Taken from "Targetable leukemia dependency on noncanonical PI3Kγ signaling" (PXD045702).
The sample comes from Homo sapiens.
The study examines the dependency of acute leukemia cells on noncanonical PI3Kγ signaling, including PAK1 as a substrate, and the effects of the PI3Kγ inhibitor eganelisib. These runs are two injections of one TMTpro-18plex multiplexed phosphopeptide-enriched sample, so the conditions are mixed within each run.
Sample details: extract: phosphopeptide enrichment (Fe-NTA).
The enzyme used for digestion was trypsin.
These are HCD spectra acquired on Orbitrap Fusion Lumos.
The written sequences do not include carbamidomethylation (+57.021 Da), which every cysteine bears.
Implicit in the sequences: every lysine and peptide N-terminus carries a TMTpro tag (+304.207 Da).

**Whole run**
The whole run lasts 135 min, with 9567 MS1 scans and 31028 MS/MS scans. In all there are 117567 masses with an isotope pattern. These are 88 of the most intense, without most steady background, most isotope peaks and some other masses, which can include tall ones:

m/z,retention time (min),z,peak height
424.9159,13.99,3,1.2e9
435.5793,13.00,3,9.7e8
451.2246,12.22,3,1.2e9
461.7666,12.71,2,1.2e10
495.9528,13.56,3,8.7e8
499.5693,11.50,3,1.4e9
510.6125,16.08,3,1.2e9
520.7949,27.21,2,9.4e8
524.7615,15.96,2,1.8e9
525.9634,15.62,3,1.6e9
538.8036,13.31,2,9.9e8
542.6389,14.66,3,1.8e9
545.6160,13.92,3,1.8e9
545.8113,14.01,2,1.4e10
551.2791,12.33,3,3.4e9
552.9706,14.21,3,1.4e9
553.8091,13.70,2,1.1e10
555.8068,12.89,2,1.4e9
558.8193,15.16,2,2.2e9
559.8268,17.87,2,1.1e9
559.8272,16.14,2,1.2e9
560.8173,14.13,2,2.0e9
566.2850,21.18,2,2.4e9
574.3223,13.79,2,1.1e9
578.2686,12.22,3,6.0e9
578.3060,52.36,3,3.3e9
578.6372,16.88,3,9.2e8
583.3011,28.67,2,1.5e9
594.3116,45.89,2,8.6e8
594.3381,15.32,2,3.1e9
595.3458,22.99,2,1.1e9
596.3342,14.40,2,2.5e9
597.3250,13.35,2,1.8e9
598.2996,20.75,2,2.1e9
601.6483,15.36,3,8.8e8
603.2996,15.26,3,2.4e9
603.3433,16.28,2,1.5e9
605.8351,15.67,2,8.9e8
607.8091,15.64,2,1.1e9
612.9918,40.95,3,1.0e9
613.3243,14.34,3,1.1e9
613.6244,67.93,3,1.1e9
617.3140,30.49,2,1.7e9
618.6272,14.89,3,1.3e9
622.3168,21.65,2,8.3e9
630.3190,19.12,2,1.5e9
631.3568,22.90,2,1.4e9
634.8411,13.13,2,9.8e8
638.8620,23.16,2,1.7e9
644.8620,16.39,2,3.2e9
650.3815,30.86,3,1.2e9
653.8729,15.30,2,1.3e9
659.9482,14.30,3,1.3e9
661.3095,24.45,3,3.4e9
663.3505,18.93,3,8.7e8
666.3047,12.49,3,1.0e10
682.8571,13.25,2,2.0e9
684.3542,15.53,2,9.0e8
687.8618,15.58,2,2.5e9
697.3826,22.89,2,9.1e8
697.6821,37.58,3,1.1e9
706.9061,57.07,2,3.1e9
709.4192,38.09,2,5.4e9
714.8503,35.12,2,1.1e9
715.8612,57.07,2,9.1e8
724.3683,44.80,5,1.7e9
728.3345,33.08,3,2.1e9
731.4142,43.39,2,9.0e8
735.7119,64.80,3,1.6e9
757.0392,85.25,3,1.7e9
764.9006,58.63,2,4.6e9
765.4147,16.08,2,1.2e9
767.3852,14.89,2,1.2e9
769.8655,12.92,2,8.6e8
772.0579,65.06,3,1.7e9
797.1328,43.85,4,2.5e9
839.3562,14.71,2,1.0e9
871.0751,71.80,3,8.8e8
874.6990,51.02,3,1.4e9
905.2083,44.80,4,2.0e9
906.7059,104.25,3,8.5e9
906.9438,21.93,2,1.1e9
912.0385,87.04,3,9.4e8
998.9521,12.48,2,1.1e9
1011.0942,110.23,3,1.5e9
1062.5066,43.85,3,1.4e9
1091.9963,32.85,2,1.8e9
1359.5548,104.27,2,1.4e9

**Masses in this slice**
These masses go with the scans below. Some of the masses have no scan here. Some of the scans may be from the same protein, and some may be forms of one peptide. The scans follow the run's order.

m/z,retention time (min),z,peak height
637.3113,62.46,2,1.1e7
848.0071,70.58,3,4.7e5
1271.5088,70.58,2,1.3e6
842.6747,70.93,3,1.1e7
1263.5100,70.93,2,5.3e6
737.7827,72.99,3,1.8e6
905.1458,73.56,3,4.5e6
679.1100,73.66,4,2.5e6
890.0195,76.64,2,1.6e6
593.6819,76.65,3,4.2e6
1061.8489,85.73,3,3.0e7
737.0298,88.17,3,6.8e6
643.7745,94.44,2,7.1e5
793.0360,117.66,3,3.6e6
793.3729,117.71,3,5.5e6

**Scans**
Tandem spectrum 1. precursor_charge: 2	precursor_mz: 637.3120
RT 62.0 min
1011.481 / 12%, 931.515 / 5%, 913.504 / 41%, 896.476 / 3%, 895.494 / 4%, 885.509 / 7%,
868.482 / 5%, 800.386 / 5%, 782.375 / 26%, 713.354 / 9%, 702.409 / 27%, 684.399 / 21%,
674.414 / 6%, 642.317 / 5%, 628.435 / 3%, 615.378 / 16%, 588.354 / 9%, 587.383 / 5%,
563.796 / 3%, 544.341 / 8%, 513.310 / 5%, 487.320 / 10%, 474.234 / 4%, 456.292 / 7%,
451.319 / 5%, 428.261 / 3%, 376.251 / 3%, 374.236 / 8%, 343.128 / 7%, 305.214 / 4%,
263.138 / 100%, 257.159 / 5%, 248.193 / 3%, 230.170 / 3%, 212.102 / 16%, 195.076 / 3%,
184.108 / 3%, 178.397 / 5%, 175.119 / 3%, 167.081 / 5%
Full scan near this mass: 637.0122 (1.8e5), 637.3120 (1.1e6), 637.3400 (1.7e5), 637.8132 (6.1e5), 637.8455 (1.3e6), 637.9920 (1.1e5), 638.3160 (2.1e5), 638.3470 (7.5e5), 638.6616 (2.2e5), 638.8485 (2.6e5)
Candidate: S(+79.97)IGASPNPF (99%)
Protein: DNA polymerase alpha catalytic subunit (POLA1, P09884)
Peak labels: 184.108 (PN-CO internal) | 212.102 (PN internal) | 263.138 (y2) | 305.214 (intact tag) | 474.234 (y4) | 487.320 (b2-H3PO4) | 544.341 (b3-H3PO4) | 615.378 (b4-H3PO4) | 642.317 (b3) | 702.409 (b5-H3PO4) | 713.354 (b4) | 782.375 (b5-H2O) | 800.386 (b5) | 913.504 (b7-H3PO4) | 1011.481 (b7)

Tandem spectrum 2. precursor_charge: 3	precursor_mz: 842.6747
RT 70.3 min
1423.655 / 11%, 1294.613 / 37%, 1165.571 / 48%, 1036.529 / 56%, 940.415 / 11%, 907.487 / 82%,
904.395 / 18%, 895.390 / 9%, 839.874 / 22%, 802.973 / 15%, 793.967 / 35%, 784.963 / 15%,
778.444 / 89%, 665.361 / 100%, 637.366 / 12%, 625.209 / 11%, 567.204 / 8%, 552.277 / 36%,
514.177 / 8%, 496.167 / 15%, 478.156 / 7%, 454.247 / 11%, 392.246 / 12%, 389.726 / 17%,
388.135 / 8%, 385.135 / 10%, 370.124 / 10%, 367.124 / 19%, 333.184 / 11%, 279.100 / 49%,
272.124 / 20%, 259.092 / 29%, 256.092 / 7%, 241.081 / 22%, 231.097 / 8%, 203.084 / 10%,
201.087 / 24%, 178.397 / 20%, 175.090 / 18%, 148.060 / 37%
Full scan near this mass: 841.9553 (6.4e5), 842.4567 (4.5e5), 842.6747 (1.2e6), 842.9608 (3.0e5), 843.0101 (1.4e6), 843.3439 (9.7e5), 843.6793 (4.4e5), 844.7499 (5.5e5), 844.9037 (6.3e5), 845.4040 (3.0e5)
Candidate: SCLLEEEEES(+79.97)GEEAAEAME (99%)
Protein: Ribonuclease P/MRP protein subunit POP5 (POP5, Q969H6)
Peak labels: 148.060 (y1) | 175.090 (AM-CO internal) | 201.087 (EA internal) | 203.084 (AM internal) | 231.097 (EE-CO internal) | 241.081 (EE-H2O internal) | 259.092 (EE internal) | 272.124 (EAA internal) | 279.100 (y2) | 370.124 (EEE-H2O internal) | 388.135 (EEE internal) | 392.246 (b1) | 552.277 (b2) | 637.366 (a3) | 665.361 (b3) | 778.444 (b4) | 907.487 (b5) | 1036.529 (b6) | 1165.571 (b7) | 1294.613 (b8) | 1423.655 (b9)

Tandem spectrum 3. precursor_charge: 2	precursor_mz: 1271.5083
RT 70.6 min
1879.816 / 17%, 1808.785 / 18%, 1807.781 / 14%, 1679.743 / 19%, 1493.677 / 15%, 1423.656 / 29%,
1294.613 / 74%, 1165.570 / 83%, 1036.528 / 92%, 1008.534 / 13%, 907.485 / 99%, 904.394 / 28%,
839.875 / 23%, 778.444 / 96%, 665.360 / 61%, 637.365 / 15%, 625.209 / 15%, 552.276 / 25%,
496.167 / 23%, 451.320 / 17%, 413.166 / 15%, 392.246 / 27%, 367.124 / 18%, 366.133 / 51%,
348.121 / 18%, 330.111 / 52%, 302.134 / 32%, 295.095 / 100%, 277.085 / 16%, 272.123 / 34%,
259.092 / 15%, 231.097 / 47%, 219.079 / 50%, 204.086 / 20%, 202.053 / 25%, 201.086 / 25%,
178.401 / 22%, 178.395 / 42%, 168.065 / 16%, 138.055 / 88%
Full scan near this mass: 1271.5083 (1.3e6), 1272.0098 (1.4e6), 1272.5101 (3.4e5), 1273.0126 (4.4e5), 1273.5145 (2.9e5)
Compared with scan 2, this peptide measures about 16.00 Da heavier. The peaks in common include that scan's b2, b3, b4, b5, b6, b7, b8 and b9. Moved by the same mass: that scan's y2 to 295.095.
Candidate: SCLLEEEEES(+79.97)GEEAAEAM(+15.99)E (99%)
Protein: Ribonuclease P/MRP protein subunit POP5 (POP5, Q969H6)
Peak labels: 201.086 (EA internal) | 219.079 (AM(+15.99) internal) | 231.097 (y2-CH4SO) | 259.092 (EE internal) | 272.123 (EAA internal) | 277.085 (y2-H2O) | 295.095 (y2) | 302.134 (y3-CH4SO) | 348.121 (y3-H2O) | 366.133 (y3) | 392.246 (b1) | 552.276 (b2) | 637.365 (a3) | 665.360 (b3) | 778.444 (b4) | 907.485 (b5) | 1008.534 (a6) | 1036.528 (b6) | 1165.570 (b7) | 1294.613 (b8) | 1423.656 (b9) | 1807.781 (b13-H3PO4) | 1808.785 (b13-H3PO4 isotope)

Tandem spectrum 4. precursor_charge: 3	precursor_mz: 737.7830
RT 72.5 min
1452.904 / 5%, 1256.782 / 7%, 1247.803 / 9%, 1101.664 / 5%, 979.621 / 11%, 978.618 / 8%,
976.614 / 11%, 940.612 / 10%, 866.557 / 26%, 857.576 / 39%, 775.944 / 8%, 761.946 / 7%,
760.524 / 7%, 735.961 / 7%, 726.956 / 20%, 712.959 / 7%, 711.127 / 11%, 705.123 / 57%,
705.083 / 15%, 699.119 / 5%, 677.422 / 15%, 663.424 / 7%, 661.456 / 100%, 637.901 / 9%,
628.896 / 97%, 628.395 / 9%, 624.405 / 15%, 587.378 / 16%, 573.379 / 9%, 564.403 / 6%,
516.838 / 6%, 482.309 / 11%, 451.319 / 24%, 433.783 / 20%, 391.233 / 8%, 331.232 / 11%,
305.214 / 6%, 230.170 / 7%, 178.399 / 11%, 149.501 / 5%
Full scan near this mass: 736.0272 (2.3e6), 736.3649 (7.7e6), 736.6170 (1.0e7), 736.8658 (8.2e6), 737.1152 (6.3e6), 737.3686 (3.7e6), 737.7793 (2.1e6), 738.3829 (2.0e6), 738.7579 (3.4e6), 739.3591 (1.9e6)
Candidate: KEPPLT(+79.97)PVPLK (99%)
Protein: DNA polymerase alpha catalytic subunit (POLA1, P09884)
Peak labels: 305.214 (intact tag) | 331.232 (y3++) | 433.783 (b2++) | 451.319 (y1) | 482.309 (b3++) | 564.403 (y2) | 587.378 (b5++) | 624.405 (y9-H3PO4++) | 628.896 (b6-H3PO4++) | 661.456 (y3) | 677.422 (b7-H3PO4++) | 705.123 (precursor-H3PO4+++) | 726.956 (b8-H3PO4++) | 760.524 (y4) | 775.944 (b8++) | 857.576 (y5) | 866.557 (b2) | 940.612 (y6-H3PO4) | 1247.803 (y9-H3PO4) | 1256.782 (b6-H3PO4) | 1452.904 (b8-H3PO4)

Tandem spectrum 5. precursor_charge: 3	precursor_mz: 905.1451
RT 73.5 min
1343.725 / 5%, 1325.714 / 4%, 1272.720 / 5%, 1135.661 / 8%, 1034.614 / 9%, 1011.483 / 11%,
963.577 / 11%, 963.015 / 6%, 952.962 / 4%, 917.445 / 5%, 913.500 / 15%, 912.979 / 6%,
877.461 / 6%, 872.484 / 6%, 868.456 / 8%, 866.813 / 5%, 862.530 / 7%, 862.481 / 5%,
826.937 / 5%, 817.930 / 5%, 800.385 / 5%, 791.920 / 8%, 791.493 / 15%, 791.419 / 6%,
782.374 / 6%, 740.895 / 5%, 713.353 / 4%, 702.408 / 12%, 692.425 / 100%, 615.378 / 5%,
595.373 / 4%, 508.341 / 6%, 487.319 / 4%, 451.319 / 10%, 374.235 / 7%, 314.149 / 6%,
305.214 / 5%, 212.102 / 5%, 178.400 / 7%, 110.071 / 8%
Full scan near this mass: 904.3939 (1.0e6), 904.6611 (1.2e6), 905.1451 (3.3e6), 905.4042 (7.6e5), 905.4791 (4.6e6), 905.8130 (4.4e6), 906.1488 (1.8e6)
Compared with scan 1, the neutral mass is about 1439.80 Da heavier. Shared peaks include that scan's b4, b5 and b7.
Candidate: S(+79.97)IGASPNPFSVHTATAVPSGK (99%)
Protein: DNA polymerase alpha catalytic subunit (POLA1, P09884)
Peak labels: 110.071 (imm. H) | 212.102 (PN internal) | 305.214 (intact tag) | 451.319 (y1) | 487.319 (b2-H3PO4) | 508.341 (y2) | 595.373 (y3) | 615.378 (b4-H3PO4) | 692.425 (y4) | 702.408 (b5-H3PO4) | 713.353 (b4) | 740.895 (b12-H3PO4++) | 782.374 (b5-H2O) | 791.419 (b13-H3PO4++) | 791.493 (y5) | 791.920 (b13-H3PO4++ isotope) | 800.385 (b5) | 826.937 (b14-H3PO4++) | 862.530 (y6) | 872.484 (precursor-H3PO4+++) | 877.461 (b15-H3PO4++) | 912.979 (b16-H3PO4++) | 913.500 (b7-H3PO4) | 917.445 (b15-H2O++) | 952.962 (b16-H2O++) | 963.577 (y7) | 1011.483 (b7) | 1034.614 (y8) | 1135.661 (y9) | 1272.720 (y10) | 1343.725 (b11-H3PO4)

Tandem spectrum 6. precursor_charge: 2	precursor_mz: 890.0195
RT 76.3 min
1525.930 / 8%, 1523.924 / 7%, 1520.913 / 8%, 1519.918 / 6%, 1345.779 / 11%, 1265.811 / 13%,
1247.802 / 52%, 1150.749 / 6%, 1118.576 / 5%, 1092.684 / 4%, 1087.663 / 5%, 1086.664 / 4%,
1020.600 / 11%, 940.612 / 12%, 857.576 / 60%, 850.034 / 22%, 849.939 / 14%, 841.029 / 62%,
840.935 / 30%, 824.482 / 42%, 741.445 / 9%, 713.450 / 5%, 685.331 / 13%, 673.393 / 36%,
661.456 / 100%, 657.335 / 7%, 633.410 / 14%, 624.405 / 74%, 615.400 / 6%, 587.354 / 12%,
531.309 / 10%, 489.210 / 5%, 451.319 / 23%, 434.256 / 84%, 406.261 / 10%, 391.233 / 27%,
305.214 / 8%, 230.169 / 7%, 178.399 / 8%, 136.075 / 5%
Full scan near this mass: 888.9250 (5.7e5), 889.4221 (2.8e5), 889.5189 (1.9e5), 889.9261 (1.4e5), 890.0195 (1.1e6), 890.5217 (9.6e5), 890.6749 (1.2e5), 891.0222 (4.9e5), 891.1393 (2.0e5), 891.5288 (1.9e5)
Compared with scan 4, the neutral mass is about 432.30 Da lighter. Recurring here: scan 4's y1, y3 and y5. Moved by the same mass: that scan's b2 to 434.256 (b1 here).
Candidate: EPPLT(+79.97)PVPLK (99%)
Protein: DNA polymerase alpha catalytic subunit (POLA1, P09884)
Peak labels: 305.214 (intact tag) | 406.261 (a1) | 434.256 (b1) | 451.319 (y1) | 489.210 (PPLT(+79.97) internal) | 531.309 (b2) | 624.405 (y9-H3PO4++) | 661.456 (y3) | 673.393 (y9++) | 685.331 (PPLT(+79.97)PV internal) | 713.450 (a4) | 741.445 (b4) | 824.482 (b5-H3PO4) | 841.029 (precursor-H3PO4++) | 857.576 (y5) | 940.612 (y6-H3PO4) | 1020.600 (b7-H3PO4) | 1118.576 (b7) | 1150.749 (y8-H3PO4) | 1247.802 (y9-H3PO4) | 1345.779 (y9)

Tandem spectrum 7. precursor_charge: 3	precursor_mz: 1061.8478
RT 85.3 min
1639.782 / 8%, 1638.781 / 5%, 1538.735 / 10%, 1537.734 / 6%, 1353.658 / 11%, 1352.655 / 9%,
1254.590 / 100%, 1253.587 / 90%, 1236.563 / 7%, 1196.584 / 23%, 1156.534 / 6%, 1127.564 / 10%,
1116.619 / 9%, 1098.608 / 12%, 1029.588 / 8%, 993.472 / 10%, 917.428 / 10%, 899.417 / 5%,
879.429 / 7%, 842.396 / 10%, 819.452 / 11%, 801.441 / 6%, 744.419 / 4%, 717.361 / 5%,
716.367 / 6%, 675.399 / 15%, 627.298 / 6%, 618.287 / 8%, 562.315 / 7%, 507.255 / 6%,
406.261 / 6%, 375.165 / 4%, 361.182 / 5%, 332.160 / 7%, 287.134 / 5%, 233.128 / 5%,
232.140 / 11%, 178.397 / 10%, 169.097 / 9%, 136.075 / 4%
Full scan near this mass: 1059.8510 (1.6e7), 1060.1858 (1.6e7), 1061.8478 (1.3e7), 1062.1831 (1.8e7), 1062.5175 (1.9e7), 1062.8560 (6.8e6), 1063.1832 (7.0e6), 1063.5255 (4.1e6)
Candidate: TSS(+79.97)ISGPLSPAYTGQVPYNYNQLEGR (55%); or TS(+79.97)SISGPLSPAYTGQVPYNYNQLEGR (40%)
Positional isomers that this scan does not fully resolve.
Protein: Isoform 2 of Spectrin beta chain, non-erythrocytic 1 (SPTBN1, Q01082-3)
Peak labels (first sequence): 136.075 (imm. Y) | 169.097 (PA internal) | 232.140 (y2) | 287.134 (TGQ internal) | 332.160 (PAY internal) | 361.182 (y3) | 375.165 (PYN internal) | 406.261 (b1) | 562.315 (b3-H3PO4) | 618.287 (y10-H2O++) | 627.298 (y10++) | 675.399 (b4-H3PO4) | 716.367 (y6) | 819.452 (b6-H3PO4) | 842.396 (b5-H2O) | 879.429 (y7) | 899.417 (b6-H2O) | 917.428 (b6) | 993.472 (y8) | 1029.588 (b8-H3PO4) | 1116.619 (b9-H3PO4) | 1127.564 (b8) | 1156.534 (y9) | 1196.584 (b9-H2O) | 1236.563 (y10-NH3) | 1253.587 (y10) | 1254.590 (y10 isotope) | 1352.655 (y11) | 1353.658 (y11 isotope) | 1537.734 (y13) | 1538.735 (y13 isotope) | 1638.781 (y14) | 1639.782 (y14 isotope)

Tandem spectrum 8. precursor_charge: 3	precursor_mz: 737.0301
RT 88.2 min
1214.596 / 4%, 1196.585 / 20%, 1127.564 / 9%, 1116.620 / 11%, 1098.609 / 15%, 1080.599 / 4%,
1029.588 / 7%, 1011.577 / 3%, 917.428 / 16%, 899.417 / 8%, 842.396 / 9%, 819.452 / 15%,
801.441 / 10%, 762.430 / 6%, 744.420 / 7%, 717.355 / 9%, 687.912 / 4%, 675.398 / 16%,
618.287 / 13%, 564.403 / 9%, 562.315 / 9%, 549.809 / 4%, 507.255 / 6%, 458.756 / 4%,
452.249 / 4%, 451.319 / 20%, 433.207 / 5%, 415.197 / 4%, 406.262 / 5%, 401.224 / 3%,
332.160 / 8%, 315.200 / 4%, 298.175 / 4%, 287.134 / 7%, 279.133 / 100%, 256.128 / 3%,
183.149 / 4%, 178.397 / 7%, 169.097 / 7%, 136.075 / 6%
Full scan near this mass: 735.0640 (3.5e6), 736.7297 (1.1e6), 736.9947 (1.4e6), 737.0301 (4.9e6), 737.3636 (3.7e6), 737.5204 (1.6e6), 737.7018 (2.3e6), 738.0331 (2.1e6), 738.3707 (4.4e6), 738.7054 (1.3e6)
Candidate: TSS(+79.97)ISGPLSPAYTGQVPY (50%); or TS(+79.97)SISGPLSPAYTGQVPY (35%)
Positional isomers that this scan does not fully resolve.
Protein: Isoform 2 of Spectrin beta chain, non-erythrocytic 1 (SPTBN1, Q01082-3)
Peak labels (first sequence): 136.075 (imm. Y) | 169.097 (PA internal) | 256.128 (SPA internal) | 279.133 (y2) | 287.134 (TGQ internal) | 298.175 (PLS internal) | 332.160 (PAY internal) | 406.262 (b1) | 433.207 (PAYT internal) | 562.315 (b3-H3PO4) | 618.287 (PAYTGQ internal) | 675.398 (b4-H3PO4) | 762.430 (b5-H3PO4) | 819.452 (b6-H3PO4) | 842.396 (b5-H2O) | 899.417 (b6-H2O) | 917.428 (b6) | 1029.588 (b8-H3PO4) | 1116.620 (b9-H3PO4) | 1127.564 (b8) | 1196.585 (b9-H2O) | 1214.596 (b9)

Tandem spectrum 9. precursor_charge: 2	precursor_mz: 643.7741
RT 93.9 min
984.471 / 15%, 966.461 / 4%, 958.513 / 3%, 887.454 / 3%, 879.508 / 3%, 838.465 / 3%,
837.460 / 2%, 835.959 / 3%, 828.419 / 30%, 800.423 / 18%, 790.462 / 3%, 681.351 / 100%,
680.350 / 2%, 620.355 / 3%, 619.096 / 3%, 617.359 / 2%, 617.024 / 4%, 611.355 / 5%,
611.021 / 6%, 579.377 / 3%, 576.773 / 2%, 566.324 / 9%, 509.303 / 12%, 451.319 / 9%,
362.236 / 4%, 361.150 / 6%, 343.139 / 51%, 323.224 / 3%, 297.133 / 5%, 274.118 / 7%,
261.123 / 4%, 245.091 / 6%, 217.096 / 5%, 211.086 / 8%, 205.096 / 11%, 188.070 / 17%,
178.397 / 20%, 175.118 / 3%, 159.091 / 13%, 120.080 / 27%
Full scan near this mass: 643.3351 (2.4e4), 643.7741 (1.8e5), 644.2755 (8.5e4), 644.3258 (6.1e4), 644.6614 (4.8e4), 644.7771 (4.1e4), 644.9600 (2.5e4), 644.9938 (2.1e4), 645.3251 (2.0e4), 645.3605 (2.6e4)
Candidate: GFGDFSS(+79.97)W (80%); or GFGDFS(+79.97)SW (20%)
Positional isomers that this scan does not fully resolve.
Protein: RING-type E3 ubiquitin-protein ligase PPIL2 (PPIL2, Q13356)
Peak labels (first sequence): 120.080 (imm. F) | 159.091 (imm. W) | 205.096 (y1) | 274.118 (y2-H3PO4) | 361.150 (y3-H3PO4) | 362.236 (b1) | 509.303 (b2) | 566.324 (b3) | 681.351 (b4) | 800.423 (a5) | 828.419 (b5) | 984.471 (b7-H3PO4)

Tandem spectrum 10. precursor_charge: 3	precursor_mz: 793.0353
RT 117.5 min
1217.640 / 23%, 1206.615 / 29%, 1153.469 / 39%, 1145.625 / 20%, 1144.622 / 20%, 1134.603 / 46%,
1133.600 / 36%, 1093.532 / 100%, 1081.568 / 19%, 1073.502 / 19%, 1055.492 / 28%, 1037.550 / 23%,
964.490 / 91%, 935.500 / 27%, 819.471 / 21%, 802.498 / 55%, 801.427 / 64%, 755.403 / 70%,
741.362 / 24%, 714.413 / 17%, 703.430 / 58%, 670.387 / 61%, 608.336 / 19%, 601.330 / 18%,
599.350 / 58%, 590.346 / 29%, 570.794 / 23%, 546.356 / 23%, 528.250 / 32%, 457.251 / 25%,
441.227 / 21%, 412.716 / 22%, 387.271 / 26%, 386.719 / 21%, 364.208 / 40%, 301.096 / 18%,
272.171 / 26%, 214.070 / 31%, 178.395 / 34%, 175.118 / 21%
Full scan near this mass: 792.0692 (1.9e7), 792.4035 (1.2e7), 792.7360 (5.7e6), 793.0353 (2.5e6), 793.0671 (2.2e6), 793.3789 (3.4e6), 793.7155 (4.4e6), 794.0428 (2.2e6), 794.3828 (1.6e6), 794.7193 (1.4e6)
Candidate: AYS(+79.97)FCGTIEYMAPDIVR (99%)
Protein: Ribosomal protein S6 kinase alpha-5 (RPS6KA5, O75582)
Peak labels: 175.118 (y1) | 387.271 (y3) | 599.350 (y5) | 608.336 (b3-H3PO4) | 670.387 (y6) | 755.403 (b4-H3PO4) | 801.427 (y7) | 964.490 (y8) | 1073.502 (b7-H3PO4) | 1093.532 (y9) | 1153.469 (b7-H2O) | 1206.615 (y10)

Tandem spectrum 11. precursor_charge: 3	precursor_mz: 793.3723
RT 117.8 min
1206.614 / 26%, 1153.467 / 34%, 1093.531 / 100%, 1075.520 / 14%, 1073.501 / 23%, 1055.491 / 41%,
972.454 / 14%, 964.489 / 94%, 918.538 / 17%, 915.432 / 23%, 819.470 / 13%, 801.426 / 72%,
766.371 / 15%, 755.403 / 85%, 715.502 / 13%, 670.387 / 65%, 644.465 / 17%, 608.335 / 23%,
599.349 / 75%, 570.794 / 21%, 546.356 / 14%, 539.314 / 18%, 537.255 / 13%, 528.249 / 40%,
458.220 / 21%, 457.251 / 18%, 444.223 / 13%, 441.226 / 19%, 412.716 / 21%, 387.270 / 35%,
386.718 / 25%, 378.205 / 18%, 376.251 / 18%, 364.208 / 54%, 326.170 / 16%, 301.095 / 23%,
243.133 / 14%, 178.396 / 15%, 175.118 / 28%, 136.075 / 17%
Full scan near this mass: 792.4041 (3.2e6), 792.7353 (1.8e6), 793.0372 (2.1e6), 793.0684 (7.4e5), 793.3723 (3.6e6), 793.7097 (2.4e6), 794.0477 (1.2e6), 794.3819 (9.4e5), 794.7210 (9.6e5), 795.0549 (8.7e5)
Candidate: AYS(+79.97)FCGTIEYMAPDIVR at M+1 (99%)
Protein: Ribosomal protein S6 kinase alpha-5 (RPS6KA5, O75582)
Peak labels: 136.075 (imm. Y) | 175.118 (y1) | 243.133 (IE internal) | 326.170 (PDI internal) | 376.251 (b1) | 387.270 (y3) | 539.314 (b2) | 599.349 (y5) | 608.335 (b3-H3PO4) | 670.387 (y6) | 755.403 (b4-H3PO4) | 801.426 (y7) | 915.432 (b5-H3PO4) | 964.489 (y8) | 972.454 (b6-H3PO4) | 1073.501 (b7-H3PO4) | 1075.520 (y9-H2O) | 1093.531 (y9) | 1153.467 (b7-H2O) | 1206.614 (y10)

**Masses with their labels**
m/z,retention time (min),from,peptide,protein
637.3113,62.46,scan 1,S(+79.97)IGASPNPF,POLA1
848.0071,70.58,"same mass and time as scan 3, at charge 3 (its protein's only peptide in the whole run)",SCLLEEEEES(+79.97)GEEAAEAM(+15.99)E,POP5 (rests on one peptide)
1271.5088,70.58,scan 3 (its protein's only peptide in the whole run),SCLLEEEEES(+79.97)GEEAAEAM(+15.99)E,POP5 (rests on one peptide)
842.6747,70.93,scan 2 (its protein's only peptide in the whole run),SCLLEEEEES(+79.97)GEEAAEAME,POP5 (rests on one peptide)
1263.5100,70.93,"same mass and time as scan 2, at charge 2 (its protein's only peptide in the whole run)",SCLLEEEEES(+79.97)GEEAAEAME,POP5 (rests on one peptide)
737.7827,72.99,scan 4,KEPPLT(+79.97)PVPLK,POLA1
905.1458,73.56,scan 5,S(+79.97)IGASPNPFSVHTATAVPSGK,POLA1
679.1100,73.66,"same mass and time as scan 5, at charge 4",S(+79.97)IGASPNPFSVHTATAVPSGK,POLA1
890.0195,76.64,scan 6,EPPLT(+79.97)PVPLK,POLA1
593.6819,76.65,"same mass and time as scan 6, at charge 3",EPPLT(+79.97)PVPLK,POLA1
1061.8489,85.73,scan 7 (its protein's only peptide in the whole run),TSS(+79.97)ISGPLSPAYTGQVPYNYNQLEGR (site uncertain),SPTBN1 (rests on one peptide)
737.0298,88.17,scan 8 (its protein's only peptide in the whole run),TSS(+79.97)ISGPLSPAYTGQVPY (site uncertain),SPTBN1 (rests on one peptide)
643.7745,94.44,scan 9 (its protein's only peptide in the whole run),GFGDFSS(+79.97)W (site uncertain),PPIL2 (rests on one peptide)
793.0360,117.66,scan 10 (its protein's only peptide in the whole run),AYS(+79.97)FCGTIEYMAPDIVR,RPS6KA5 (rests on one peptide)
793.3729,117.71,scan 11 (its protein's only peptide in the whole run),AYS(+79.97)FCGTIEYMAPDIVR at M+1,RPS6KA5 (rests on one peptide)

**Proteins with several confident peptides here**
- Scans 1, 4, 5 and 6: 4 peptides of DNA polymerase alpha catalytic subunit (POLA1, P09884). These scans cover residues 186-206 and 214-224 of its 1462 residues.
- Scans 7 and 8: 2 peptides of Isoform 2 of Spectrin beta chain, non-erythrocytic 1 (SPTBN1, Q01082-3). These scans cover residues 6-31 of its 2155 residues.